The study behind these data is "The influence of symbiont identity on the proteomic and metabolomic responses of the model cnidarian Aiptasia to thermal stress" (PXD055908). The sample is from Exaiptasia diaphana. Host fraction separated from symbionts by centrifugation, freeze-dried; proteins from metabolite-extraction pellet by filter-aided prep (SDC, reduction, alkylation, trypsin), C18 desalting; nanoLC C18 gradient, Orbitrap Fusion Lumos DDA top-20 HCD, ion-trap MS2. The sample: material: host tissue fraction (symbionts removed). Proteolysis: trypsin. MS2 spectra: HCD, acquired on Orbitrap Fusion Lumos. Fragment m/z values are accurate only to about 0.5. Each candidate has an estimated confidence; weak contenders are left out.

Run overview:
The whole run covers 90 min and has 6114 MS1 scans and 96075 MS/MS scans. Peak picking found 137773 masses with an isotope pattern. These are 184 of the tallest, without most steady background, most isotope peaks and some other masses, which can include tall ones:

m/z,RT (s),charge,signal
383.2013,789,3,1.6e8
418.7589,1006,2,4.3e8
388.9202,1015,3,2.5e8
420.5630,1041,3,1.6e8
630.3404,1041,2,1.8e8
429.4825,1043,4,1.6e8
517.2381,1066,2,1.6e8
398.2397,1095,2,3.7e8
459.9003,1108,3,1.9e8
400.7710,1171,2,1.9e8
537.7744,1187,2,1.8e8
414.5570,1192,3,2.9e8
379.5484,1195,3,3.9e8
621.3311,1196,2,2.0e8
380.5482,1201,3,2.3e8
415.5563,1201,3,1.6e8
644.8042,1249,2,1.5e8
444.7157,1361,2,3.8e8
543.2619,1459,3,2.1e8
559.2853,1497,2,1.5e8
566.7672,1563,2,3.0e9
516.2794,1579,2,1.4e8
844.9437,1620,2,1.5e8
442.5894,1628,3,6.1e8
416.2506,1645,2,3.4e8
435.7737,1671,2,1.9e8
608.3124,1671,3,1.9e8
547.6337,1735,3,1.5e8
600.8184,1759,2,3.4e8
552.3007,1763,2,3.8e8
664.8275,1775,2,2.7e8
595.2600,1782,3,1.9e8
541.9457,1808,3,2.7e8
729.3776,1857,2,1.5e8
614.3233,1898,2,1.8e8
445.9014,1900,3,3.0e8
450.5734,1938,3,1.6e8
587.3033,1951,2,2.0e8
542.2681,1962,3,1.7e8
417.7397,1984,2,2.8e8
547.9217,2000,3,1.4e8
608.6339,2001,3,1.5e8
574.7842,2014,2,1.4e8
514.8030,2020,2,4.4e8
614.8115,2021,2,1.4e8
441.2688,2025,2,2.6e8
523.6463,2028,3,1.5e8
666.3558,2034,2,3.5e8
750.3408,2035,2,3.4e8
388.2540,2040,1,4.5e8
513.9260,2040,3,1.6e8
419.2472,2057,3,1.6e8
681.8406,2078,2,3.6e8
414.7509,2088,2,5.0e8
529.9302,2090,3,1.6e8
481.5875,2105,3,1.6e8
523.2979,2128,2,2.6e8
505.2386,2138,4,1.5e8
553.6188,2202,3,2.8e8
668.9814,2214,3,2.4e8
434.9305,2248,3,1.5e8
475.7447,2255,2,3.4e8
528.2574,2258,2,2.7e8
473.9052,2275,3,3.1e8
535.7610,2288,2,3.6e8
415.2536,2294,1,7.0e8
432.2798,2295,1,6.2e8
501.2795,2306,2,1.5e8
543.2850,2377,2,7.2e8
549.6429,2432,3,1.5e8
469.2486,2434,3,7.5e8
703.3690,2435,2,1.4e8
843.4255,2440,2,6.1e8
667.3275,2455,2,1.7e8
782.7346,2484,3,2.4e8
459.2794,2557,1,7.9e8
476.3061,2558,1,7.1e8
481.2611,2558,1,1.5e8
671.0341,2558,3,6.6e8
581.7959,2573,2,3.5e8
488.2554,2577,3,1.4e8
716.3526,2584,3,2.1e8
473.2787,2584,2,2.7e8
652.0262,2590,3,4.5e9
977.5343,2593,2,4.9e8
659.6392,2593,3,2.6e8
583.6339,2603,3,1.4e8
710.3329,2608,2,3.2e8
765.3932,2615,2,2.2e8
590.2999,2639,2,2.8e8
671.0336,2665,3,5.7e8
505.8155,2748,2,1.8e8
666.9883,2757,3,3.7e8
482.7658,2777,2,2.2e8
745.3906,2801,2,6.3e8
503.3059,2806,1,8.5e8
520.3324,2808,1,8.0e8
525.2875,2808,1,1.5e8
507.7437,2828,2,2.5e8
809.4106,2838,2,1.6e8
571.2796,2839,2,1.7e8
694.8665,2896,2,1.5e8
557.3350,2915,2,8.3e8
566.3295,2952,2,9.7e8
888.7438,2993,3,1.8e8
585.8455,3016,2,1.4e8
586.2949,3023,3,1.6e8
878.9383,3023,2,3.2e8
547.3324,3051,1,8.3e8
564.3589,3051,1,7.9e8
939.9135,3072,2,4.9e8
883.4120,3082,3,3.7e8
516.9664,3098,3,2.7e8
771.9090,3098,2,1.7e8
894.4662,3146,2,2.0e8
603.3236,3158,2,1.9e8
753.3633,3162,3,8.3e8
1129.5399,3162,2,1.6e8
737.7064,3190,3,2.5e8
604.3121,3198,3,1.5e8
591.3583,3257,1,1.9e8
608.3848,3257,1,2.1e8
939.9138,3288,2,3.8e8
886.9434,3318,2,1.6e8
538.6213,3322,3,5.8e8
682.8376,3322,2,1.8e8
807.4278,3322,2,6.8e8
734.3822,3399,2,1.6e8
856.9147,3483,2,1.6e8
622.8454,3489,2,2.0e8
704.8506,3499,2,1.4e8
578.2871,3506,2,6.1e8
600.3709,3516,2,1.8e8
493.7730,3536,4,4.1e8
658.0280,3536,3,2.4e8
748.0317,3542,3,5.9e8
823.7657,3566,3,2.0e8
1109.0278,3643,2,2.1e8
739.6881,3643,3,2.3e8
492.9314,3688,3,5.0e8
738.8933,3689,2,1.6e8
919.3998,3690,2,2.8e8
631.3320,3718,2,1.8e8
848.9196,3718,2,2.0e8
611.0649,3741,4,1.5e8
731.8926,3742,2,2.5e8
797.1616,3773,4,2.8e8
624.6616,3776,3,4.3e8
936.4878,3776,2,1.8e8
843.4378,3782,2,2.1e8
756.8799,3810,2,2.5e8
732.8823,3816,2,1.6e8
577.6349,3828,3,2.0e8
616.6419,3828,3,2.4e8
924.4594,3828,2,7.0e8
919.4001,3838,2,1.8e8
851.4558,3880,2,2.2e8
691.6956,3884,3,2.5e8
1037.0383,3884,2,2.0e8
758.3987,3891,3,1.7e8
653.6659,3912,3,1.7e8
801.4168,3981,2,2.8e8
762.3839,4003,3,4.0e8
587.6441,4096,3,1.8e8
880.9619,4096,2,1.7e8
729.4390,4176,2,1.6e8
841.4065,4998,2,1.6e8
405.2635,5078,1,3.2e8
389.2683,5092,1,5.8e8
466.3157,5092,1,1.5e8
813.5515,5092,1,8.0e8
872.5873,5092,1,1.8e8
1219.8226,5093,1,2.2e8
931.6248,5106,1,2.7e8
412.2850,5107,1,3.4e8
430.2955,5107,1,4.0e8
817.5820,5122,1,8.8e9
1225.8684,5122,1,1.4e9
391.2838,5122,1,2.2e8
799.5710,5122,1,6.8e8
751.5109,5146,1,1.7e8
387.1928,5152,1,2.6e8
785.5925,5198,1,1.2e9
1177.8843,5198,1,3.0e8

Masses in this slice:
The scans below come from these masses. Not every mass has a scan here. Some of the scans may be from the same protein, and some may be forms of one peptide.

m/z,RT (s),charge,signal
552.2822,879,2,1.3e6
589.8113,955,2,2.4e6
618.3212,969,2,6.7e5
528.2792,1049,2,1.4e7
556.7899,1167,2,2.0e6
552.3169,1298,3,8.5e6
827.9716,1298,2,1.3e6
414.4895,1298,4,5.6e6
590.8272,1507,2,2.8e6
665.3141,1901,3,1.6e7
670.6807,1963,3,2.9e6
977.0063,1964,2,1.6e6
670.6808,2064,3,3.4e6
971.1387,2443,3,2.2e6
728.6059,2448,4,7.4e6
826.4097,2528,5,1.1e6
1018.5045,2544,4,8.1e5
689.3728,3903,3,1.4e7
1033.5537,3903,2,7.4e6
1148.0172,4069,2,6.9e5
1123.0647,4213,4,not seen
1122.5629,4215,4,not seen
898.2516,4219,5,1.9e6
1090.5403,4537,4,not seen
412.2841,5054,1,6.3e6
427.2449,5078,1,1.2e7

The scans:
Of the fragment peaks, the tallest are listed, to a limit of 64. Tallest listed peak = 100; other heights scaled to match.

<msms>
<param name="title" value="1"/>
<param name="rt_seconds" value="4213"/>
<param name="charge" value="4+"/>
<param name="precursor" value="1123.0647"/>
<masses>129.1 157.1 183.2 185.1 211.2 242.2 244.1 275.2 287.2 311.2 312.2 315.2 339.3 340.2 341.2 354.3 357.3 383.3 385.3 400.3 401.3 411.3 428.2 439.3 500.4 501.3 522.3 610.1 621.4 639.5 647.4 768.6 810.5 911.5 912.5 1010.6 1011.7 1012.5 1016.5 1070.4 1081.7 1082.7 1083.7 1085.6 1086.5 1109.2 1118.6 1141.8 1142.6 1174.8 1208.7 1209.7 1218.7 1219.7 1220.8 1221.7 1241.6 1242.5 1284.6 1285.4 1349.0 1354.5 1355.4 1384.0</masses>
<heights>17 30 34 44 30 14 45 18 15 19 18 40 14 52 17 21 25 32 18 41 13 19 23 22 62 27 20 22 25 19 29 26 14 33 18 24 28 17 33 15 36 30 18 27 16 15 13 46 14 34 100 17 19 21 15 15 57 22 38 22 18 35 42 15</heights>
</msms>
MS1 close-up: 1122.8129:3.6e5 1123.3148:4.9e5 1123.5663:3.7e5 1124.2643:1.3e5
Peak assignments: 275.2 -> y2 +KK; 500.4 -> y4 +PQ; 647.4 -> y5 +F; 810.5 -> y6 +Y; 911.5 -> y7 +T; 1010.6 -> y8 +V; 1081.7 -> y9 +A; 1218.7 -> y10 +H; 610.1 -> y10++; 768.6 -> y13++ +FGL; 1284.6 -> y21++; 185.1 -> b2 +LA; 242.2 -> b3 +G; 357.3 -> b4 +D; 428.2 -> b5 +A; 129.1 -> y1-H2O; 385.3 -> y3-H2O; 339.3 -> b4-H2O; 157.1 -> a2; 400.3 -> a5; 501.3 -> y4 isotope; 912.5 -> y7 isotope; 1082.7 -> y9 isotope
Assignment: LAGDAPLEVTVVDELNSPVKC(+57.02)DIEEEEFGLHAVTYFPQKK at M+2
Confidence in the match: probable
Other candidates: none
From: Calponin-homology (CH) domain-containing protein (A0A913WYH0)

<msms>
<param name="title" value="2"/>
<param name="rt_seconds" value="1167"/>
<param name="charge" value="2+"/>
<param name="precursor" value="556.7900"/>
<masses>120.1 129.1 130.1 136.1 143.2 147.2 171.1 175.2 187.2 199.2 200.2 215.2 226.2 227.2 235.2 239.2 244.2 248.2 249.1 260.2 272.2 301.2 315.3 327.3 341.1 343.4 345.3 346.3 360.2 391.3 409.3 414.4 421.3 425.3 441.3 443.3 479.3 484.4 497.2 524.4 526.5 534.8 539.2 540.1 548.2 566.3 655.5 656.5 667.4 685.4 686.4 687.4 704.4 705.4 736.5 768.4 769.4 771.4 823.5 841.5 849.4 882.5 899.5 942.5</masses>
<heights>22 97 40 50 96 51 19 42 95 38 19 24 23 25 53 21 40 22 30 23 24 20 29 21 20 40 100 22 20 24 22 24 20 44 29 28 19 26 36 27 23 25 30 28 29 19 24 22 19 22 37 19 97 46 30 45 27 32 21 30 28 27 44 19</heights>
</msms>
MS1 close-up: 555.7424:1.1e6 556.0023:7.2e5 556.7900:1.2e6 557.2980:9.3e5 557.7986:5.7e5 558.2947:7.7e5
Peak assignments: 147.2 -> y1 +K; 248.2 -> y2 +T; 345.3 -> y3 +P; 704.4 -> y6 +PFD; 841.5 -> y7 +H; 421.3 -> y7++; 942.5 -> y8 +T; 171.1 -> b1 +(+57.02)-I; 272.2 -> b2 +T; 409.3 -> b3 +H; 768.4 -> b6 +PFD; 129.1 -> y1-H2O; 443.3 -> y4-NH3; 823.5 -> y7-H2O; 391.3 -> b3-H2O; 143.2 -> a1; 244.2 -> a2; 327.3 -> y3-H2O or b5++; 120.1 -> imm F; 705.4 -> y6 isotope; 769.4 -> b6 isotope
Assignment: (+57.02)-ITHPFDPTK
Confidence in the match: probable
Other candidates: none
From: Calponin-homology (CH) domain-containing protein (A0A913WYH0)

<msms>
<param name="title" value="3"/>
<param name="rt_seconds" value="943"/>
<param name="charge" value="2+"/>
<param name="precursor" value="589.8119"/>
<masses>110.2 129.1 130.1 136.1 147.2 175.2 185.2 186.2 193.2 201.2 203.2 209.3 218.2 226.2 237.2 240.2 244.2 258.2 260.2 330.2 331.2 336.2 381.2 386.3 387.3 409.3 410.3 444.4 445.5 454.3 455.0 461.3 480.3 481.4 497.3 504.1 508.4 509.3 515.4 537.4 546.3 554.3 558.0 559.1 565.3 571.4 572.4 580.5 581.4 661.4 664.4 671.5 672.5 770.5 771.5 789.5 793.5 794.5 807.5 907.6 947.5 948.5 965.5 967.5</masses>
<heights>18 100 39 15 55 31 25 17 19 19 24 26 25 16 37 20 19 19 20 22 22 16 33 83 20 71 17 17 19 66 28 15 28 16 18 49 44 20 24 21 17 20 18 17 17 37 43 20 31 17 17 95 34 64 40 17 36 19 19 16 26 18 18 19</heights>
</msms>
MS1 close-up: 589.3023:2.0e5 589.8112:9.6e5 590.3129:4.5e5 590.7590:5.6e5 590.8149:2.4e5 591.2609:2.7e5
Peak assignments: 147.2 -> y1 +K; 218.2 -> y2 +A; 386.3 -> y4 +PA; 515.4 -> y5 +E; 671.5 -> y7 +GV; 770.5 -> y8 +V; 907.6 -> y9 +H; 454.3 -> y9++; 504.1 -> y10++ +V; 409.3 -> b4; 508.4 -> b5 +V; 565.3 -> b6 +G; 664.4 -> b7 +V; 793.5 -> b8 +E; 129.1 -> y1-H2O; 201.2 -> y2-NH3; 497.3 -> y5-H2O; 244.2 -> a3; 381.2 -> a4; 480.3 -> a5; 537.4 -> a6; 110.2 -> imm H; 387.3 -> y4 isotope; 410.3 -> b4 isotope; 509.3 -> b5 isotope; 672.5 -> y7 isotope; 771.5 -> y8 isotope; 794.5 -> b8 isotope
Assignment: GDVHVGVEPAAK
Confidence in the match: secure
Other candidates: none
From: Calponin-homology (CH) domain-containing protein (A0A913WYH0)

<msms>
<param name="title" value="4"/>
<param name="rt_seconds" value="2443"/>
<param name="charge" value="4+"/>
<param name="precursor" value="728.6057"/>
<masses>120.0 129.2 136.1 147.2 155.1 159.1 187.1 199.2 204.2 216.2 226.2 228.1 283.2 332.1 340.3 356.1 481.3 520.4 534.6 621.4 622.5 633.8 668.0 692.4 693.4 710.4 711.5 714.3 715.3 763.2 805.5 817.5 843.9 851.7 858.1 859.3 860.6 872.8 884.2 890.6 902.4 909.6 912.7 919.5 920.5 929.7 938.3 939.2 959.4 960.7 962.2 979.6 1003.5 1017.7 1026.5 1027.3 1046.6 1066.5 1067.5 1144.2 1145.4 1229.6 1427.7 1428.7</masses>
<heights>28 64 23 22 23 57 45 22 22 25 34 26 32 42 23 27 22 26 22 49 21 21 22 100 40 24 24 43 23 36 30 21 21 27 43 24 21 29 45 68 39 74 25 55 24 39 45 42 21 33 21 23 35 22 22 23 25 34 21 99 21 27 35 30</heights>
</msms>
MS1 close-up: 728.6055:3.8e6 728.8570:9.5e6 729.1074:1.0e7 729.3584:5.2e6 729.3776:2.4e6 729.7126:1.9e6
Peak assignments: 147.2 -> y1 +K; 204.2 -> y2 +G; 332.1 -> y4 +GA; 621.4 -> y6 +C(+57.02)E; 692.4 -> y7 +A; 805.5 -> y8 +I; 919.5 -> y9 +N; 1066.5 -> y10 +F; 1229.6 -> y11 +Y; 1427.7 -> y13 +PT; 884.2 -> y16++ +PNK; 1026.5 -> y19++ +GVE; 858.1 -> y24+++; 938.3 -> y27+++ +SGP; 187.1 -> b2 +VS; 129.2 -> y1-H2O; 902.4 -> y9-NH3; 1017.7 -> y19-H2O++; 226.2 -> b3-H2O; 159.1 -> a2; 216.2 -> a3; 120.0 -> imm F; 136.1 -> imm Y; 622.5 -> y6 isotope; 693.4 -> y7 isotope; 920.5 -> y9 isotope; 1067.5 -> y10 isotope; 1428.7 -> y13 isotope
Assignment: VSGPGVEPHGVEPNKPTYFNIAC(+57.02)EGAGK
Confidence in the match: secure
Other candidates: none
From: Calponin-homology (CH) domain-containing protein (A0A913WYH0)

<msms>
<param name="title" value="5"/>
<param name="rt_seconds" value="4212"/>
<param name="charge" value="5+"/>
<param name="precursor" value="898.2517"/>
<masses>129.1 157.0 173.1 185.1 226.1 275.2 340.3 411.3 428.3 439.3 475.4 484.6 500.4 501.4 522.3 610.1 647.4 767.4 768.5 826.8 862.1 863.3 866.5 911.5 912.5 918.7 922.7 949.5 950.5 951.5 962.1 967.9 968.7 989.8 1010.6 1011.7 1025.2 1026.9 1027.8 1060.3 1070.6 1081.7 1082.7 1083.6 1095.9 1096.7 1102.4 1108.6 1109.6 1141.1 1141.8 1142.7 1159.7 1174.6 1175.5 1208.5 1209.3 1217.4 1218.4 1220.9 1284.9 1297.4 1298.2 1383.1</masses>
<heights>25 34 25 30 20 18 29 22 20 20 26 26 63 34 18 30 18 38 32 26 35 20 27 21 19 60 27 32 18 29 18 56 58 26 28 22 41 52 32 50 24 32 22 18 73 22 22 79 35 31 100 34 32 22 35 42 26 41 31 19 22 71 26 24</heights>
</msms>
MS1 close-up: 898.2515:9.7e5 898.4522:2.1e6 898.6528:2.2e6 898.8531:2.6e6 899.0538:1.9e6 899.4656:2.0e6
Peak assignments: 275.2 -> y2 +KK; 500.4 -> y4 +PQ; 647.4 -> y5 +F; 911.5 -> y7 +TY; 1010.6 -> y8 +V; 1081.7 -> y9 +A; 610.1 -> y10++ +H; 962.1 -> y16++; 1220.9 -> y20++; 1284.9 -> y21++ +K; 1383.1 -> y23++ +PV; 951.5 -> y24+++ +S; 1108.6 -> y28+++; 1174.6 -> y30+++ +VV; 185.1 -> b2 +LA; 428.3 -> b5 +GDA; 767.4 -> b8 +PLE; 866.5 -> b9 +V; 484.6 -> b10++ +T; 949.5 -> b10-H2O; 1095.9 -> b21-H2O++; 157.0 -> a2; 1026.9 -> y17++ or y26+++; 950.5 -> b10-H2O isotope; 1011.7 -> y8 isotope; 1082.7 -> y9 isotope
Assignment: LAGDAPLEVTVVDELNSPVKC(+57.02)DIEEEEFGLHAVTYFPQKK
Confidence in the match: secure
Other candidates: none
From: Calponin-homology (CH) domain-containing protein (A0A913WYH0)

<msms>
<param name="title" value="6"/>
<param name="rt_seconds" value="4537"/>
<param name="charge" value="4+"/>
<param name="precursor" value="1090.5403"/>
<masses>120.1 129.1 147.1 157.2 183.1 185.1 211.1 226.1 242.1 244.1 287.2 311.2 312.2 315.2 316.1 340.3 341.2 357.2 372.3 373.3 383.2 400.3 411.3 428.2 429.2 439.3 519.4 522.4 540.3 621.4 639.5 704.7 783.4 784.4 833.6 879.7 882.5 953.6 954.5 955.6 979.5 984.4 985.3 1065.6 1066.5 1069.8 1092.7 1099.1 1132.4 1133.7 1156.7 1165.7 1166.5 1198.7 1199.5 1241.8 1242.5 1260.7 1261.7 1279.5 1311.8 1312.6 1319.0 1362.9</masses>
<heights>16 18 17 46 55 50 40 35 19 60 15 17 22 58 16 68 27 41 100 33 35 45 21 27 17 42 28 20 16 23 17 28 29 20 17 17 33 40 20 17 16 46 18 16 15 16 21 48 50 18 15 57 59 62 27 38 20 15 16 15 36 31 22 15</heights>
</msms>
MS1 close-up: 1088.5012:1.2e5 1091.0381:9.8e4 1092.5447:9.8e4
Compared with scan 5, the neutral mass is about 128.09 Da lighter. Recurring here: that scan's b2 and b5. Moved by the same mass: that scan's y2 to 147.1 (y1 here), y4 to 372.3 (y3 here), y5 to 519.4 (y4 here), y7 to 783.4 (y6 here), y8 to 882.5 (y7 here).
Peak assignments: 147.1 -> y1 +K; 372.3 -> y3 +PQ; 519.4 -> y4 +F; 783.4 -> y6 +TY; 882.5 -> y7 +V; 953.6 -> y8 +A; 1260.7 -> y11 +GLH; 704.7 -> y12++ +F; 833.6 -> y14++ +EE; 1156.7 -> y19++; 1319.0 -> y22++ +PVK; 879.7 -> y22+++; 984.4 -> y25+++ +LNS; 1065.6 -> y27+++ +DE; 1198.7 -> y31+++; 185.1 -> b2 +LA; 242.1 -> b3 +G; 357.2 -> b4 +D; 428.2 -> b5 +A; 1165.7 -> b12; 129.1 -> y1-H2O; 157.2 -> a2; 120.1 -> imm F; 373.3 -> y3 isotope; 954.5 -> y8 isotope
Assignment: LAGDAPLEVTVVDELNSPVKC(+57.02)DIEEEEFGLHAVTYFPQK
Confidence in the match: secure
Other candidates: none
From: Calponin-homology (CH) domain-containing protein (A0A913WYH0)

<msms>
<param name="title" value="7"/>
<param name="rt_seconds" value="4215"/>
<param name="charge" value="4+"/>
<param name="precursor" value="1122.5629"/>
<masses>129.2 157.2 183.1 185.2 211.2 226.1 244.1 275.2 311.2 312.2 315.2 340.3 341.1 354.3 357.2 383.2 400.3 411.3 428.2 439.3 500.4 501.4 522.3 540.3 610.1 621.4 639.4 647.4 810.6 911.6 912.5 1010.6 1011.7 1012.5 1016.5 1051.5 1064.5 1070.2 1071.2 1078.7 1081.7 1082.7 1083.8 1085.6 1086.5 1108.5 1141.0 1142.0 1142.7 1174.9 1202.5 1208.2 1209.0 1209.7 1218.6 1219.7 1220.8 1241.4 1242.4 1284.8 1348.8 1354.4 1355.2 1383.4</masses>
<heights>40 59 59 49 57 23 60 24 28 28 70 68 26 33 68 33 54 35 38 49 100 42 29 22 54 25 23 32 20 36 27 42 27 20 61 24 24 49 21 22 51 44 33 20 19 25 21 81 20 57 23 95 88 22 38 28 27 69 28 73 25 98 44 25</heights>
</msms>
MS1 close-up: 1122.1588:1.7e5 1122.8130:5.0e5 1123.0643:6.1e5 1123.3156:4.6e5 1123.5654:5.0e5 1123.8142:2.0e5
The same neutral mass as scan 5, in a different charge state and at about the same time. The peaks in common include that scan's y4, y5, y7, y8, y9, y10++, y21++ and y28+++.
Peak assignments: 275.2 -> y2 +KK; 500.4 -> y4 +PQ; 647.4 -> y5 +F; 810.6 -> y6 +Y; 911.6 -> y7 +T; 1010.6 -> y8 +V; 1081.7 -> y9 +A; 1218.6 -> y10 +H; 610.1 -> y10++; 1284.8 -> y21++; 1070.2 -> y27+++; 1108.5 -> y28+++ +D; 1208.2 -> y31+++ +TVV; 1241.4 -> y32+++ +V; 1354.4 -> y35+++ +PLE; 185.2 -> b2 +LA; 357.2 -> b4 +GD; 428.2 -> b5 +A; 129.2 -> y1-H2O; 621.4 -> b7-NH3; 1209.7 -> b23-H2O++; 157.2 -> a2; 501.4 -> y4 isotope; 1011.7 -> y8 isotope; 1082.7 -> y9 isotope; 1219.7 -> y10 isotope
Assignment: LAGDAPLEVTVVDELNSPVKC(+57.02)DIEEEEFGLHAVTYFPQKK
Confidence in the match: probable
Other candidates: none
From: Calponin-homology (CH) domain-containing protein (A0A913WYH0)

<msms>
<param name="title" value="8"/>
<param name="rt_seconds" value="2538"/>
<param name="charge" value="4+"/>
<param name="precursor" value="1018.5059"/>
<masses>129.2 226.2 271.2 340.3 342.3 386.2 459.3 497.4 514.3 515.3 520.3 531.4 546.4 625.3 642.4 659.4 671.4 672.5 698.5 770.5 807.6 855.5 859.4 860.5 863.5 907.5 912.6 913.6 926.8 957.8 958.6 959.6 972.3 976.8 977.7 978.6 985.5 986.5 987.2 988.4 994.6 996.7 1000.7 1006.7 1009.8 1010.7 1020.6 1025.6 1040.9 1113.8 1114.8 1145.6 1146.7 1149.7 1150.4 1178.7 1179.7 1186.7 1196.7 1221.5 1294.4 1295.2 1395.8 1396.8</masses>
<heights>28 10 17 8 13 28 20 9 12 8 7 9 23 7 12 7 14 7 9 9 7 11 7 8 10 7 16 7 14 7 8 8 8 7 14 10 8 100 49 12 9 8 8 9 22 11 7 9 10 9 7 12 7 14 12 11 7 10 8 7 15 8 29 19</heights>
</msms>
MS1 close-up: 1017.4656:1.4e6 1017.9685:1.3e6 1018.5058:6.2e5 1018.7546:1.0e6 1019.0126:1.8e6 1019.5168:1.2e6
Against scan 3, the neutral mass is about 2892.39 Da heavier. Recurring here: that scan's y4, y7, y8 and y9.
Peak assignments: 386.2 -> y4; 671.4 -> y7 +GVE; 770.5 -> y8 +V; 907.5 -> y9 +H; 1006.7 -> y10 +V; 1178.7 -> y12 +GD; 926.8 -> y19++; 1113.8 -> y22++ +FNI; 1294.4 -> y25++ +PTY; 863.5 -> y25+++; 1149.7 -> y33+++; 497.4 -> b6; 860.5 -> b9 +EPH; 459.3 -> b10++ +G; 1145.6 -> b12 +VE; 129.2 -> y1-H2O; 271.2 -> y3-H2O; 226.2 -> b3-H2O; 672.5 -> y7 isotope; 1146.7 -> b12 isotope; 1179.7 -> y12 isotope
Assignment: VSGPGVEPHGVEPNKPTYFNIAC(+57.02)EGAGKGDVHVGVEPAAK
Confidence in the match: probable
Other candidates: none
From: Calponin-homology (CH) domain-containing protein (A0A913WYH0)

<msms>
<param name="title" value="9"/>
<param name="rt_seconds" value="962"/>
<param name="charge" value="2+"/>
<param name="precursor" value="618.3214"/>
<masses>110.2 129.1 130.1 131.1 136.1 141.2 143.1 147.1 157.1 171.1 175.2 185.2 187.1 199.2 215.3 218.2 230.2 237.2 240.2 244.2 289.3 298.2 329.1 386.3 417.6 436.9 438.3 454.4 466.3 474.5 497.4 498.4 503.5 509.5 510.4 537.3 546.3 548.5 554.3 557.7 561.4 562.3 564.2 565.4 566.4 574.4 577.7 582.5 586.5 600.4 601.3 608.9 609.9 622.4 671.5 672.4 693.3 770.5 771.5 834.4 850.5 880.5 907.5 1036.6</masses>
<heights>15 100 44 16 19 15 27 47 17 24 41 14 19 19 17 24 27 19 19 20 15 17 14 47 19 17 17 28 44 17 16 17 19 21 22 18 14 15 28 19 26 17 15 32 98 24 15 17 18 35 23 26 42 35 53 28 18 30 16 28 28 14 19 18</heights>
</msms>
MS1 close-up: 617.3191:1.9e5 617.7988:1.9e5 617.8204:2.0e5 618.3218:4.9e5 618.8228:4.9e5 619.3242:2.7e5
Relative to scan 3, this peptide measures about 57.02 Da heavier. The peaks in common include scan 3's y1, y2, y4, y7, y8, y9 and y9++. Moved by the same mass: that scan's b4 to 466.3, b5 to 565.4, b6 to 622.4, b8 to 850.5.
Peak assignments: 147.1 -> y1 +K; 218.2 -> y2 +A; 289.3 -> y3 +A; 386.3 -> y4 +P; 671.5 -> y7 +GVE; 770.5 -> y8 +V; 907.5 -> y9 +H; 454.4 -> y9++; 561.4 -> y11++ +DV; 230.2 -> b2 +(+57.02)-GD; 329.1 -> b3 +V; 466.3 -> b4 +H; 565.4 -> b5 +V; 622.4 -> b6 +G; 850.5 -> b8 +VE; 129.1 -> y1-H2O; 497.4 -> y5-H2O; 498.4 -> y5-NH3; 438.3 -> a4; 537.3 -> a5; 110.2 -> imm H; 672.4 -> y7 isotope; 771.5 -> y8 isotope
Assignment: (+57.02)-GDVHVGVEPAAK
Confidence in the match: probable
Other candidates: none
From: Calponin-homology (CH) domain-containing protein (A0A913WYH0)

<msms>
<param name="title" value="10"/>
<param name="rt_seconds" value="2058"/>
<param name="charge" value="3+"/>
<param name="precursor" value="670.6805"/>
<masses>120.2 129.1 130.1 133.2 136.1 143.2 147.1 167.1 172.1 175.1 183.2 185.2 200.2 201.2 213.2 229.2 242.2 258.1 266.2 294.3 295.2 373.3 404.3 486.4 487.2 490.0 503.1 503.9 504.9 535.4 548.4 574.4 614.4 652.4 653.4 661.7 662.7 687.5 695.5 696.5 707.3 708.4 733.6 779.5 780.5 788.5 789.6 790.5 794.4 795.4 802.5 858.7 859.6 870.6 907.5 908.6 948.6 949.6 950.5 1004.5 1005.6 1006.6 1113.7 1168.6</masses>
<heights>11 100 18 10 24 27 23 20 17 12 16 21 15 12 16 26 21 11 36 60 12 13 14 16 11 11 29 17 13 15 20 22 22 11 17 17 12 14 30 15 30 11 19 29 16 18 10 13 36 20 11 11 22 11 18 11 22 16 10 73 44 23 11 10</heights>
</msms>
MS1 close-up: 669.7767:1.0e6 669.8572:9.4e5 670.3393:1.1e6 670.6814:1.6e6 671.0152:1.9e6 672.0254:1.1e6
Peak assignments: 147.1 -> y1 +K; 707.3 -> y7; 794.4 -> y8 +S; 1004.5 -> y10 +PI; 503.1 -> y10++; 294.3 -> b2 +H(+57.02)V; 535.4 -> b5 +PGS; 652.4 -> b12++; 129.1 -> y1-H2O; 373.3 -> b3-H2O; 167.1 -> a1; 266.2 -> a2; 907.5 -> y9 or b8; 120.2 -> imm F; 708.4 -> y7 isotope; 795.4 -> y8 isotope; 1005.6 -> y10 isotope
Assignment: H(+57.02)VPGSPFKVPISPSSDSSK
Confidence in the match: uncertain
Other candidates: (+57.02)-HVPGSPFKVPISPSSDSSK - outside chance
Localization is not certain.
From: Calponin-homology (CH) domain-containing protein (A0A913WYH0), if the peptide is right

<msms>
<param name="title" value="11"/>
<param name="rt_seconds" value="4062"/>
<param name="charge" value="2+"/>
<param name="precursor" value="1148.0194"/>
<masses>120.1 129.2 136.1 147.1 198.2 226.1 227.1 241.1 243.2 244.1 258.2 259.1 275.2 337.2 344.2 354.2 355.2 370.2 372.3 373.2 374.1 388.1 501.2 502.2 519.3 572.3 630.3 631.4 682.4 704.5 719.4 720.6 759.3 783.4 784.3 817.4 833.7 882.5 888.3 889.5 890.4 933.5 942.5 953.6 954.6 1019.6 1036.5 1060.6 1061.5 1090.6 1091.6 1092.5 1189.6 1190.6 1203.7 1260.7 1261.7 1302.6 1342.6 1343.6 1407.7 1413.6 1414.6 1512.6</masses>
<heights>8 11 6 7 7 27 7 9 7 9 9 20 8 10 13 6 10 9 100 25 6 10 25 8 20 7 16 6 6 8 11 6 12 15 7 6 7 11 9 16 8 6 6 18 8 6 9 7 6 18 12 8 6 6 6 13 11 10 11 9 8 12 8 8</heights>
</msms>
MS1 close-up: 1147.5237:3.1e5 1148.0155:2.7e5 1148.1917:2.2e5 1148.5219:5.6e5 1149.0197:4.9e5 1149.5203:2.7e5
Relative to scan 6, this peptide measures about 2064.11 Da lighter. The peaks in common include scan 6's y3, y4, y6, y7, y8, y11, y12++ and y14++.
Peak assignments: 147.1 -> y1 +K; 275.2 -> y2 +Q; 372.3 -> y3 +P; 519.3 -> y4 +F; 682.4 -> y5 +Y; 783.4 -> y6 +T; 882.5 -> y7 +V; 953.6 -> y8 +A; 1090.6 -> y9 +H; 1203.7 -> y10 +L; 1260.7 -> y11 +G; 1407.7 -> y12 +F; 704.5 -> y12++; 833.7 -> y14++ +EE; 259.1 -> b2 +C(+39.99)D; 501.2 -> b4 +IE; 630.3 -> b5 +E; 759.3 -> b6 +E; 888.3 -> b7 +E; 1342.6 -> b11; 1413.6 -> b12 +A; 1512.6 -> b13 +V; 129.2 -> y1-H2O; 258.2 -> y2-NH3; 355.2 -> y3-NH3; 241.1 -> b2-H2O; 354.2 -> b3-H2O; 344.2 -> a3; 120.1 -> imm F; 136.1 -> imm Y; 373.2 -> y3 isotope; 502.2 -> b4 isotope; 631.4 -> b5 isotope; 784.3 -> y6 isotope; 954.6 -> y8 isotope; 1091.6 -> y9 isotope; 1261.7 -> y11 isotope; 1343.6 -> b11 isotope; 1414.6 -> b12 isotope
Assignment: C(+39.99)DIEEEEFGLHAVTYFPQK
Confidence in the match: favoured
Other candidates: none
From: Calponin-homology (CH) domain-containing protein (A0A913WYH0), if the peptide is right

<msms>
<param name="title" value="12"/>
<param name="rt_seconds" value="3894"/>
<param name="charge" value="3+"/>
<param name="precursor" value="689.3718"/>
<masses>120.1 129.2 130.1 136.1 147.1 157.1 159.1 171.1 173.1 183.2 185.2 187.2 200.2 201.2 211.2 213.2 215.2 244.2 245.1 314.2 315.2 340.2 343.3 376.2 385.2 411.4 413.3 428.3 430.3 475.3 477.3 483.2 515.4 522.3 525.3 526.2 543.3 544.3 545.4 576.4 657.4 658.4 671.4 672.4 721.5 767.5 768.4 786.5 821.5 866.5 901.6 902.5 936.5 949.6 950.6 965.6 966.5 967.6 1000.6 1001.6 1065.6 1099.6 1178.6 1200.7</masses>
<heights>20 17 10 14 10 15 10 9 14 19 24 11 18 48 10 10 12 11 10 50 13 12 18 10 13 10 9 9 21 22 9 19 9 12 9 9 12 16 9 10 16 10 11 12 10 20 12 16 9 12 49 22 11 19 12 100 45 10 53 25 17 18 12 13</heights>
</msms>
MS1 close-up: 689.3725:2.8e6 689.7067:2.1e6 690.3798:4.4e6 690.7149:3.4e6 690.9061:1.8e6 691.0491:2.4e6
Against scan 6, the neutral mass is about 2293.04 Da lighter. Recurring here: that scan's b2, b5 and y1.
Peak assignments: 147.1 -> y1 +K; 343.3 -> y3 +PV; 430.3 -> y4 +S; 544.3 -> y5 +N; 657.4 -> y6 +L; 786.5 -> y7 +E; 901.6 -> y8 +D; 1000.6 -> y9 +V; 1099.6 -> y10 +V; 1200.7 -> y11 +T; 185.2 -> b2 +LA; 428.3 -> b5 +GDA; 525.3 -> b6 +P; 767.5 -> b8 +LE; 866.5 -> b9 +V; 129.2 -> y1-H2O; 413.3 -> y4-NH3; 949.6 -> b10-H2O; 475.3 -> b10-H2O++; 157.1 -> a2; 902.5 -> y8 isotope; 950.6 -> b10-H2O isotope; 1001.6 -> y9 isotope
Assignment: LAGDAPLEVTVVDELNSPVK
Confidence in the match: secure
Other candidates: none
From: Calponin-homology (CH) domain-containing protein (A0A913WYH0)

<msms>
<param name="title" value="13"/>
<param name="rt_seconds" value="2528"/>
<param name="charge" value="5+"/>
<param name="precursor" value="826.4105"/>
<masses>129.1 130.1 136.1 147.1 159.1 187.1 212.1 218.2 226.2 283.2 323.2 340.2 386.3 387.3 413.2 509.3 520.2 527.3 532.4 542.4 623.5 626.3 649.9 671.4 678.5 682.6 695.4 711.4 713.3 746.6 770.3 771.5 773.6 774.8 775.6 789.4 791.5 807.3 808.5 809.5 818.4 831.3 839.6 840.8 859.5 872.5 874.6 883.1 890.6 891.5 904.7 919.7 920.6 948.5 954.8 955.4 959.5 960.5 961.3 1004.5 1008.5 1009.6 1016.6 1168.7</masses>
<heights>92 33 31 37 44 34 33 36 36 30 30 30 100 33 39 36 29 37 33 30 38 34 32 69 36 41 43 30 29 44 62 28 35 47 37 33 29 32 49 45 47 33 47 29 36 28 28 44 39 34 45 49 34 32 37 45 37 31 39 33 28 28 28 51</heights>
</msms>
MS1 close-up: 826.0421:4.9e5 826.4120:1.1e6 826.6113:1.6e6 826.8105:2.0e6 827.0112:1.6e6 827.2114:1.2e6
Peak assignments: 147.1 -> y1 +K; 218.2 -> y2 +A; 386.3 -> y4 +PA; 671.4 -> y7 +GVE; 770.3 -> y8 +V; 187.1 -> b2 +VS; 626.3 -> b7; 1016.6 -> b11; 791.5 -> b16++; 129.1 -> y1-H2O; 323.2 -> b4-H2O; 159.1 -> a2; 136.1 -> imm Y; 387.3 -> y4 isotope; 771.5 -> y8 isotope
Assignment: VSGPGVEPHGVEPNKPTYFNIAC(+57.02)EGAGKGDVH(+57.02)VGVEPAAK
Confidence in the match: outside chance
Other candidates: none
From: Calponin-homology (CH) domain-containing protein (A0A913WYH0), if the peptide is right

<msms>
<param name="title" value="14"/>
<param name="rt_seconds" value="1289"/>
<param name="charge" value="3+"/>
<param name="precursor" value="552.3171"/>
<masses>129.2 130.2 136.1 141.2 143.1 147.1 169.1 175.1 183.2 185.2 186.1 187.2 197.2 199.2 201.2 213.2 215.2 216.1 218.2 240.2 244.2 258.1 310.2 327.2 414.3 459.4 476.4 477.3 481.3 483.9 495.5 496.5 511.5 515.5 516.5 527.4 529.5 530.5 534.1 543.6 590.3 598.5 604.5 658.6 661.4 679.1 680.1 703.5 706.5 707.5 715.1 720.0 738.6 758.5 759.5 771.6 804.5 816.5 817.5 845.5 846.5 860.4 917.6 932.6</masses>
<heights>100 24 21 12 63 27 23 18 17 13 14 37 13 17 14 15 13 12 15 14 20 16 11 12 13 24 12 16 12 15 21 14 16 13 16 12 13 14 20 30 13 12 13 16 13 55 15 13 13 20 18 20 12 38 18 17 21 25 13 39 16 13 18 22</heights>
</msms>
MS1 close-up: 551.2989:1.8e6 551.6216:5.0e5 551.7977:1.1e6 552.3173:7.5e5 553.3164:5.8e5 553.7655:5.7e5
Peak assignments: 147.1 -> y1 +K; 218.2 -> y2 +A; 476.4 -> y4 +EE; 604.5 -> y5 +K; 703.5 -> y6 +V; 804.5 -> y7 +T; 917.6 -> y8 +I; 516.5 -> y9++ +N; 679.1 -> y12++ +PVE; 738.6 -> b7; 129.2 -> y1-H2O; 201.2 -> y2-NH3; 143.1 -> a2; 459.4 -> y8++ or y4-NH3
Assignment: GLKPVENITVKEEAK
Confidence in the match: secure
Other candidates: none
From: Calponin-homology (CH) domain-containing protein (A0A913WYH0)

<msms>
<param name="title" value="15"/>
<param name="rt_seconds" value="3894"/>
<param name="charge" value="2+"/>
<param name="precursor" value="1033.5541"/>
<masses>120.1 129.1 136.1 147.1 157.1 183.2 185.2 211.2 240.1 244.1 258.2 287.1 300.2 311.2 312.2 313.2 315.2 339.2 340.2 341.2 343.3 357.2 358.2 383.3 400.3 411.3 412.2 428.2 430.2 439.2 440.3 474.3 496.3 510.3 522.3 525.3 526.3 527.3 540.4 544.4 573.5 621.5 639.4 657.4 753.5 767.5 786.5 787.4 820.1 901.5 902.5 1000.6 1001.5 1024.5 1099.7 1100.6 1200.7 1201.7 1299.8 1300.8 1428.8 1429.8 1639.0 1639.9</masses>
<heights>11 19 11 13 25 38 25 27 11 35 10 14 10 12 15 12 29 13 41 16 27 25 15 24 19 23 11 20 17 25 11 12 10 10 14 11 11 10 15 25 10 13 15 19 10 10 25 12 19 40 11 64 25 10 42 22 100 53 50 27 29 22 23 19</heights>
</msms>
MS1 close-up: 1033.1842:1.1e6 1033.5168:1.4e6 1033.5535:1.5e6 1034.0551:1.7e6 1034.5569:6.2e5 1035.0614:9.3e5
The same neutral mass as scan 12, in a different charge state and at about the same time. The peaks in common include scan 12's y4, y5, y6, y7, y8, y9, y10 and y11.
Peak assignments: 147.1 -> y1 +K; 343.3 -> y3 +PV; 430.2 -> y4 +S; 544.4 -> y5 +N; 657.4 -> y6 +L; 786.5 -> y7 +E; 901.5 -> y8 +D; 1000.6 -> y9 +V; 1099.7 -> y10 +V; 1200.7 -> y11 +T; 1299.8 -> y12 +V; 1428.8 -> y13 +E; 1639.0 -> y15 +PL; 820.1 -> y15++; 185.2 -> b2 +LA; 357.2 -> b4 +GD; 428.2 -> b5 +A; 525.3 -> b6 +P; 767.5 -> b8 +LE; 129.1 -> y1-H2O; 526.3 -> y5-H2O; 639.4 -> y6-H2O; 339.2 -> b4-H2O; 157.1 -> a2; 400.3 -> a5; 1024.5 -> precursor-H2O++; 787.4 -> y7 isotope; 902.5 -> y8 isotope; 1001.5 -> y9 isotope; 1100.6 -> y10 isotope; 1201.7 -> y11 isotope; 1300.8 -> y12 isotope; 1429.8 -> y13 isotope; 1639.9 -> y15 isotope
Assignment: LAGDAPLEVTVVDELNSPVK
Confidence in the match: secure
Other candidates: none
From: Calponin-homology (CH) domain-containing protein (A0A913WYH0)

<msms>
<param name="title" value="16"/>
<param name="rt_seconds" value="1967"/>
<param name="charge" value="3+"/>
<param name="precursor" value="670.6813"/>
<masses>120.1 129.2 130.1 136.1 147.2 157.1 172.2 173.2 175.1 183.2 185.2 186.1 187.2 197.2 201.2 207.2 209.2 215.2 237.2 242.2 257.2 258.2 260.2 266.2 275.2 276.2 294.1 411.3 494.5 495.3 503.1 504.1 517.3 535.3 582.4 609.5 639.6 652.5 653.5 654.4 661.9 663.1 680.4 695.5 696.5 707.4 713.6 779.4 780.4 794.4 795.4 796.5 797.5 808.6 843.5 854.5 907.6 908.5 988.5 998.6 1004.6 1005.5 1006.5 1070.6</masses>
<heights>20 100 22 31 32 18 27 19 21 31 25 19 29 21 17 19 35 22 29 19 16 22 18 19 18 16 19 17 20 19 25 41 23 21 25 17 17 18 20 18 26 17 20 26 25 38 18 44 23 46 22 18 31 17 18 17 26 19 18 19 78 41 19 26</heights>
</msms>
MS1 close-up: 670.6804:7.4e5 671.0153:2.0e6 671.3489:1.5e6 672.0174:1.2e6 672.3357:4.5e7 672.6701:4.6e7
Peak assignments: 147.2 -> y1 +K; 707.4 -> y7; 794.4 -> y8 +S; 1004.6 -> y10 +PI; 503.1 -> y10++; 294.1 -> b2 +H(+57.02)V; 535.3 -> b5 +PGS; 779.4 -> b7 +PF; 504.1 -> b9++ +KV; 652.5 -> b12++ +PIS; 129.2 -> y1-H2O; 517.3 -> b5-H2O; 266.2 -> a2; 907.6 -> b8 or y9; 120.1 -> imm F; 780.4 -> b7 isotope; 795.4 -> y8 isotope; 1005.5 -> y10 isotope
Assignment: H(+57.02)VPGSPFKVPISPSSDSSK
Confidence in the match: outside chance
Other candidates: (+57.02)-HVPGSPFKVPISPSSDSSK - outside chance
Localization is not certain.
From: Calponin-homology (CH) domain-containing protein (A0A913WYH0), if the peptide is right

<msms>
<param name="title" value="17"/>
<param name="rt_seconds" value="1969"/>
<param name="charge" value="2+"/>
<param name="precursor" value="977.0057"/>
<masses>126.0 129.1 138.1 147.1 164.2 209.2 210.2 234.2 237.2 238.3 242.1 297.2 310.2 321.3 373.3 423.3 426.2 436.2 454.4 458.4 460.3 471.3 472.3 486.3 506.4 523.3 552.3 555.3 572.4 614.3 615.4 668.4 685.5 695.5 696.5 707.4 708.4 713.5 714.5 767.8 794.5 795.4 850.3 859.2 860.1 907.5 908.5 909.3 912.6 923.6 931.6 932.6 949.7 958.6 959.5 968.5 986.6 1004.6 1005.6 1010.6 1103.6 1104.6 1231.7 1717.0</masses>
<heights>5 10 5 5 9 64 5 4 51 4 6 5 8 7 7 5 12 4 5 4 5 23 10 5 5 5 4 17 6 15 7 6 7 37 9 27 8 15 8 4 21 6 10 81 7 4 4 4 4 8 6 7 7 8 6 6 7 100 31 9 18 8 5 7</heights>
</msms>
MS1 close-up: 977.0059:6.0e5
Peak assignments: 147.1 -> y1 +K; 234.2 -> y2 +S; 321.3 -> y3 +S; 436.2 -> y4 +D; 523.3 -> y5 +S; 707.4 -> y7 +PS; 794.5 -> y8 +S; 907.5 -> y9 +I; 454.4 -> y9++; 1004.6 -> y10 +P; 1103.6 -> y11 +V; 552.3 -> y11++; 1231.7 -> y12 +K; 1717.0 -> y17; 859.2 -> y17++; 908.5 -> y18++ +V; 237.2 -> b2 +HV; 949.7 -> b9; 129.1 -> y1-H2O; 506.4 -> y5-NH3; 986.6 -> y10-H2O; 373.3 -> b4-H2O; 460.3 -> b5-H2O; 931.6 -> b9-H2O; 932.6 -> b9-NH3; 209.2 -> a2; 850.3 -> b8 or y17-H2O++; 708.4 -> y7 isotope; 795.4 -> y8 isotope; 1005.6 -> y10 isotope; 1104.6 -> y11 isotope
Assignment: HVPGSPFKVPISPSSDSSK
Confidence in the match: secure
Other candidates: none
From: Calponin-homology (CH) domain-containing protein (A0A913WYH0)

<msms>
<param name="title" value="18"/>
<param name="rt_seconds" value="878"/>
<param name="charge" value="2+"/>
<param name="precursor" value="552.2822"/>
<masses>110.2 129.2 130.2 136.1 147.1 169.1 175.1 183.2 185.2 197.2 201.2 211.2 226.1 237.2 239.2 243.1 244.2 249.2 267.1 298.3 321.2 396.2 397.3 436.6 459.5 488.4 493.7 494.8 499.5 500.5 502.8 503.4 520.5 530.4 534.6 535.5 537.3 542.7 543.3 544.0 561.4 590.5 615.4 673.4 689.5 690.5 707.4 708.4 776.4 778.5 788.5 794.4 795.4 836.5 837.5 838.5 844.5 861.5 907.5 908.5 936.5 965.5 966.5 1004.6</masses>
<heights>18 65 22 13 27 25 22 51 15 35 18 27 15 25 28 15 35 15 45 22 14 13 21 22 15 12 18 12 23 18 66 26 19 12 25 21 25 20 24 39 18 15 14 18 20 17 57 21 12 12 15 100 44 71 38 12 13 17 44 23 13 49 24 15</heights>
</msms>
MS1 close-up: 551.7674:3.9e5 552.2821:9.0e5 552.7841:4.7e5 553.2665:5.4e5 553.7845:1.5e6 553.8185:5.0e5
Relative to scan 17, this peptide measures about 849.45 Da lighter. The peaks in common include that scan's y1, y3, y7, y8, y9 and y10.
Peak assignments: 147.1 -> y1 +K; 321.2 -> y3 +SS; 707.4 -> y7; 794.4 -> y8 +S; 907.5 -> y9 +I; 1004.6 -> y10 +P; 502.8 -> y10++; 197.2 -> b2 +VP; 397.3 -> b4 +IS; 129.2 -> y1-H2O; 776.4 -> y8-H2O; 169.1 -> a2; 543.3 -> precursor-H2O++; 708.4 -> y7 isotope; 795.4 -> y8 isotope; 908.5 -> y9 isotope
Assignment: VPISPSSDSSK
Confidence in the match: secure
Other candidates: none
From: Calponin-homology (CH) domain-containing protein (A0A913WYH0)

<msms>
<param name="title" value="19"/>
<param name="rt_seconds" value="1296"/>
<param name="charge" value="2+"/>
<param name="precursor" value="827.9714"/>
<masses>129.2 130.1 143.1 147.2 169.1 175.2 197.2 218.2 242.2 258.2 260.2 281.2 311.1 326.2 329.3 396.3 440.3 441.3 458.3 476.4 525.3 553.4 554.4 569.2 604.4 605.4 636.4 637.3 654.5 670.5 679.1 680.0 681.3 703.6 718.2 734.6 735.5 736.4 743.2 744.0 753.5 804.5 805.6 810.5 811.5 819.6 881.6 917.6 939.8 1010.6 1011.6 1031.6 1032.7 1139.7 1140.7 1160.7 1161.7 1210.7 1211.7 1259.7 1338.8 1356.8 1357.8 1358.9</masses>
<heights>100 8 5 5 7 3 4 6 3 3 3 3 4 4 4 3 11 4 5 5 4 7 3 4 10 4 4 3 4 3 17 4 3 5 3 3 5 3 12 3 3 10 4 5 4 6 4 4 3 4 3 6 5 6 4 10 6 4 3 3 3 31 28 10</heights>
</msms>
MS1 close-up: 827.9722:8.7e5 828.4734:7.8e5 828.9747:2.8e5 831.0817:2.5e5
The same neutral mass as scan 14, in a different charge state and at about the same time. Shared peaks include that scan's y1, y2, y4, y5, y6, y7, y8 and y12++.
Peak assignments: 147.2 -> y1 +K; 218.2 -> y2 +A; 476.4 -> y4 +EE; 604.4 -> y5 +K; 703.6 -> y6 +V; 804.5 -> y7 +T; 917.6 -> y8 +I; 1031.6 -> y9 +N; 1160.7 -> y10 +E; 1259.7 -> y11 +V; 1356.8 -> y12 +P; 679.1 -> y12++; 743.2 -> y13++ +K; 396.3 -> b4; 129.2 -> y1-H2O; 329.3 -> y3-H2O; 458.3 -> y4-H2O; 1338.8 -> y12-H2O; 281.2 -> b3-H2O; 605.4 -> y5 isotope; 805.6 -> y7 isotope; 1032.7 -> y9 isotope; 1357.8 -> y12 isotope
Assignment: GLKPVENITVKEEAK
Confidence in the match: secure
Other candidates: none
From: Calponin-homology (CH) domain-containing protein (A0A913WYH0)

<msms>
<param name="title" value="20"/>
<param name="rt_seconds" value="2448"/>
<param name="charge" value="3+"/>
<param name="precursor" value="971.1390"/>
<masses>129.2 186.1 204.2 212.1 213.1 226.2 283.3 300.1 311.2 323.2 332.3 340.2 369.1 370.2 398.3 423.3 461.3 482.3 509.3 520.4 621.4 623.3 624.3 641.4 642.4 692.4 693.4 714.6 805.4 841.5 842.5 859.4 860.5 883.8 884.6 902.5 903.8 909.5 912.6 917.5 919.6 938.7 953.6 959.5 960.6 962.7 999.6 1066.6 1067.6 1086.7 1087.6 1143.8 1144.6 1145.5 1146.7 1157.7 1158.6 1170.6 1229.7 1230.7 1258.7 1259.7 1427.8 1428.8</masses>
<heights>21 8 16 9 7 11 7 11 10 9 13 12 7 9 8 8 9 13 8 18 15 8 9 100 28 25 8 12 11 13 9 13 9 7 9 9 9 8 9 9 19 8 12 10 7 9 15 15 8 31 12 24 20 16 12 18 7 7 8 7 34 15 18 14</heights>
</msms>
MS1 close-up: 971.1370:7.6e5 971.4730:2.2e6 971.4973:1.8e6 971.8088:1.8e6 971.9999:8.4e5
The same neutral mass as scan 4, in a different charge state and at about the same time. Shared peaks include that scan's y4, y6, y7, y8, y9, y10, y11 and y13.
Peak assignments: 204.2 -> y2 +GK; 332.3 -> y4 +GA; 461.3 -> y5 +E; 621.4 -> y6 +C(+57.02); 311.2 -> y6++; 692.4 -> y7 +A; 805.4 -> y8 +I; 919.6 -> y9 +N; 1066.6 -> y10 +F; 1229.7 -> y11 +Y; 1427.8 -> y13 +PT; 714.6 -> y13++; 1143.8 -> y21++; 909.5 -> y26+++; 398.3 -> b5; 917.5 -> b10; 129.2 -> y1-H2O; 186.1 -> y2-H2O; 226.2 -> b3-H2O; 323.2 -> b4-H2O; 693.4 -> y7 isotope; 1067.6 -> y10 isotope; 1230.7 -> y11 isotope; 1428.8 -> y13 isotope
Assignment: VSGPGVEPHGVEPNKPTYFNIAC(+57.02)EGAGK
Confidence in the match: secure
Other candidates: none
From: Calponin-homology (CH) domain-containing protein (A0A913WYH0)

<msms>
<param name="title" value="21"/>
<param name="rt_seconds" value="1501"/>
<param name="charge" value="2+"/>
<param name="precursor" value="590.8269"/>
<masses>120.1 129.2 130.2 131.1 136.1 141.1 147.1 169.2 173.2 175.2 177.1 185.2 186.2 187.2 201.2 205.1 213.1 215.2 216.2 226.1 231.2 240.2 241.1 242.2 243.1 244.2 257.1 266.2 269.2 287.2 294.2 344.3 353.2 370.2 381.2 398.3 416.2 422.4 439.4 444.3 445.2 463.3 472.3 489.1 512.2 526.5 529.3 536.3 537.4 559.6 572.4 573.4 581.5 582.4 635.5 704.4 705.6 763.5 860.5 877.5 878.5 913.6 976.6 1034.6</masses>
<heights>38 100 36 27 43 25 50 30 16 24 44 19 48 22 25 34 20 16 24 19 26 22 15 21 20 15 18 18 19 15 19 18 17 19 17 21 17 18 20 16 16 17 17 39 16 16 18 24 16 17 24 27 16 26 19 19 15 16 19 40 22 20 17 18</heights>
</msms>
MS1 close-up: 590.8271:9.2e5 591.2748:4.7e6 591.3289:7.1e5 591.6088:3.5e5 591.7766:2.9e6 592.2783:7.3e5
Peak assignments: 147.1 -> y1 +K; 294.2 -> y2 +F; 422.4 -> y3 +K; 536.3 -> y4 +N; 635.5 -> y5 +V; 763.5 -> y6 +Q; 877.5 -> y7 +N; 439.4 -> y7++; 976.6 -> y8 +V; 489.1 -> y8++; 205.1 -> b2 +GF; 1034.6 -> b9; 129.2 -> y1-H2O; 860.5 -> y7-NH3; 529.3 -> b5-NH3; 177.1 -> a2; 120.1 -> imm F; 878.5 -> y7 isotope
Assignment: GFVNQVNKFK
Confidence in the match: secure
Other candidates: none
From: Calponin-homology (CH) domain-containing protein (A0A913WYH0)

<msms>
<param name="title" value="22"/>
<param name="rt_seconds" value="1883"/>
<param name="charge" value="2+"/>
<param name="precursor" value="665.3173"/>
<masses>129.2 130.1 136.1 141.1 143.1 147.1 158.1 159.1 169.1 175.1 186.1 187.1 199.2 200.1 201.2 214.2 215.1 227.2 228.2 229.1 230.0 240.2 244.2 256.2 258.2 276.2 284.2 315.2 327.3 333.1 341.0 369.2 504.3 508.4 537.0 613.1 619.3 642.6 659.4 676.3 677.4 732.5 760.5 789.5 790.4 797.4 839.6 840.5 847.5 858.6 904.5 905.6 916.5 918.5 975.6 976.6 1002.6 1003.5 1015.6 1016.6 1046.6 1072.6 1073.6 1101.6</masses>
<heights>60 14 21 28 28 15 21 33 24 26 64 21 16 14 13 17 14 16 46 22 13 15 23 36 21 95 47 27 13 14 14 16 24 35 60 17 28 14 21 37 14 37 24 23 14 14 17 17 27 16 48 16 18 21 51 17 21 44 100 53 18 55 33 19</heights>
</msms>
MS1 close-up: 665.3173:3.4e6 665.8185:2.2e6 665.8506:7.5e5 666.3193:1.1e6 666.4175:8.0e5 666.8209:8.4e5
Peak assignments: 175.1 -> y1 +R; 276.2 -> y2 +T; 504.3 -> y4 +ID; 676.3 -> y5 +D(+57.02); 789.5 -> y6 +I; 904.5 -> y7 +D; 975.6 -> y8 +A; 1072.6 -> y9 +P; 537.0 -> y9++; 129.2 -> b2 +AG; 258.2 -> b3 +E; 659.4 -> y5-NH3; 240.2 -> b3-H2O; 327.3 -> a4; 677.4 -> y5 isotope; 790.4 -> y6 isotope; 905.6 -> y7 isotope; 976.6 -> y8 isotope; 1073.6 -> y9 isotope
Assignment: AGEPADID(+57.02)IDTR
Confidence in the match: outside chance
Other candidates: (+57.02)-AGEPADIDIDTR - outside chance; AGEPAD(+57.02)IDIDTR - outside chance
Localization is not certain.
From: Calponin-homology (CH) domain-containing protein (A0A913WYH0), if the peptide is right

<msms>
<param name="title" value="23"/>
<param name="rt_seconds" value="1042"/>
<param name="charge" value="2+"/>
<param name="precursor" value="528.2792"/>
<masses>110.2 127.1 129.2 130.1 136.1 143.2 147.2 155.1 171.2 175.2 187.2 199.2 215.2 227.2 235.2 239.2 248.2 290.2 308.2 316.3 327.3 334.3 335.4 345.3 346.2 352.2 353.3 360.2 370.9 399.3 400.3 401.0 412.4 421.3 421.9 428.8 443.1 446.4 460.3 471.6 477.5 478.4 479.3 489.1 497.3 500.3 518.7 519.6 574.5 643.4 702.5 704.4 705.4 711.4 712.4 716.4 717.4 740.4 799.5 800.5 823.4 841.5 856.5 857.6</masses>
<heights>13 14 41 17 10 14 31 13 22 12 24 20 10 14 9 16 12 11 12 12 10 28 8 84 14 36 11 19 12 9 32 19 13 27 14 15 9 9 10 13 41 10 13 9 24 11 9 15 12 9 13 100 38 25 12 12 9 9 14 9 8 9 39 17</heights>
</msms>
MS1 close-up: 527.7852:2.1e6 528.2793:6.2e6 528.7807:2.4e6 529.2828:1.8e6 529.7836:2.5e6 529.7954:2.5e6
Relative to scan 2, the neutral mass is about 57.02 Da lighter. The peaks in common include that scan's y1, y2, y3, y6 and y7. Shifted by that mass: scan 2's b2 to 215.2, b3 to 352.2, b6 to 711.4.
Peak assignments: 147.2 -> y1 +K; 248.2 -> y2 +T; 345.3 -> y3 +P; 460.3 -> y4 +D; 704.4 -> y6 +PF; 841.5 -> y7 +H; 215.2 -> b2 +IT; 352.2 -> b3 +H; 711.4 -> b6 +PFD; 129.2 -> y1-H2O; 327.3 -> y3-H2O; 823.4 -> y7-H2O; 334.3 -> b3-H2O; 187.2 -> a2; 421.3 -> y7++ or a4; 519.6 -> precursor-H2O++; 110.2 -> imm H; 353.3 -> b3 isotope; 705.4 -> y6 isotope; 712.4 -> b6 isotope
Assignment: ITHPFDPTK
Confidence in the match: secure
Other candidates: none
From: Calponin-homology (CH) domain-containing protein (A0A913WYH0)

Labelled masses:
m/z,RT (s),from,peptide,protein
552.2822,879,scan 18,VPISPSSDSSK,Calponin-homology (CH) domain-containing protein (A0A913WYH0)
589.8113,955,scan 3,GDVHVGVEPAAK,Calponin-homology (CH) domain-containing protein (A0A913WYH0)
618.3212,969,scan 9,(+57.02)-GDVHVGVEPAAK,Calponin-homology (CH) domain-containing protein (A0A913WYH0)
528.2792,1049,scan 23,ITHPFDPTK,Calponin-homology (CH) domain-containing protein (A0A913WYH0)
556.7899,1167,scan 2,(+57.02)-ITHPFDPTK,Calponin-homology (CH) domain-containing protein (A0A913WYH0)
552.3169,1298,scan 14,GLKPVENITVKEEAK,Calponin-homology (CH) domain-containing protein (A0A913WYH0)
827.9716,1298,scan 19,GLKPVENITVKEEAK,Calponin-homology (CH) domain-containing protein (A0A913WYH0)
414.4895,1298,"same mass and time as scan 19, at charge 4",GLKPVENITVKEEAK,Calponin-homology (CH) domain-containing protein (A0A913WYH0)
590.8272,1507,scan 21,GFVNQVNKFK,Calponin-homology (CH) domain-containing protein (A0A913WYH0)
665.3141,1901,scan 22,AGEPADID(+57.02)IDTR (only a guess),"Calponin-homology (CH) domain-containing protein (A0A913WYH0), if the peptide is right"
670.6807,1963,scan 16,H(+57.02)VPGSPFKVPISPSSDSSK (only a guess),"Calponin-homology (CH) domain-containing protein (A0A913WYH0), if the peptide is right"
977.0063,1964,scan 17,HVPGSPFKVPISPSSDSSK,Calponin-homology (CH) domain-containing protein (A0A913WYH0)
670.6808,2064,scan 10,H(+57.02)VPGSPFKVPISPSSDSSK (only a guess),"Calponin-homology (CH) domain-containing protein (A0A913WYH0), if the peptide is right"
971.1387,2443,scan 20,VSGPGVEPHGVEPNKPTYFNIAC(+57.02)EGAGK,Calponin-homology (CH) domain-containing protein (A0A913WYH0)
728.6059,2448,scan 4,VSGPGVEPHGVEPNKPTYFNIAC(+57.02)EGAGK,Calponin-homology (CH) domain-containing protein (A0A913WYH0)
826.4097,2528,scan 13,VSGPGVEPHGVEPNKPTYFNIAC(+57.02)EGAGKGDVH(+57.02)VGVEPAAK (only a guess),"Calponin-homology (CH) domain-containing protein (A0A913WYH0), if the peptide is right"
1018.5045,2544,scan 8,VSGPGVEPHGVEPNKPTYFNIAC(+57.02)EGAGKGDVHVGVEPAAK,Calponin-homology (CH) domain-containing protein (A0A913WYH0)
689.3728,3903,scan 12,LAGDAPLEVTVVDELNSPVK,Calponin-homology (CH) domain-containing protein (A0A913WYH0)
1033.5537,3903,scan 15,LAGDAPLEVTVVDELNSPVK,Calponin-homology (CH) domain-containing protein (A0A913WYH0)
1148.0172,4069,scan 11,C(+39.99)DIEEEEFGLHAVTYFPQK (uncertain),"Calponin-homology (CH) domain-containing protein (A0A913WYH0), if the peptide is right"
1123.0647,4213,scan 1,LAGDAPLEVTVVDELNSPVKC(+57.02)DIEEEEFGLHAVTYFPQKK at M+2,Calponin-homology (CH) domain-containing protein (A0A913WYH0)
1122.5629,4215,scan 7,LAGDAPLEVTVVDELNSPVKC(+57.02)DIEEEEFGLHAVTYFPQKK,Calponin-homology (CH) domain-containing protein (A0A913WYH0)
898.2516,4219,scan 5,LAGDAPLEVTVVDELNSPVKC(+57.02)DIEEEEFGLHAVTYFPQKK,Calponin-homology (CH) domain-containing protein (A0A913WYH0)
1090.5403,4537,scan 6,LAGDAPLEVTVVDELNSPVKC(+57.02)DIEEEEFGLHAVTYFPQK,Calponin-homology (CH) domain-containing protein (A0A913WYH0)
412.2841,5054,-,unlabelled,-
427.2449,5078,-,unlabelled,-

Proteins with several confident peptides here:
- Scans 1, 2, 3, 4, 5, 6, 7, 8, 9, 12, 14, 15, 17, 18, 19, 20, 21 and 23: 11 peptides of Calponin-homology (CH) domain-containing protein (A0A913WYH0). These scans cover residues 1070-1079, 1144-1152, 1178-1217, 1230-1248 and 1251-1305 of its 3233 residues. Scans 10, 11, 13, 16 and 22 may belong here too.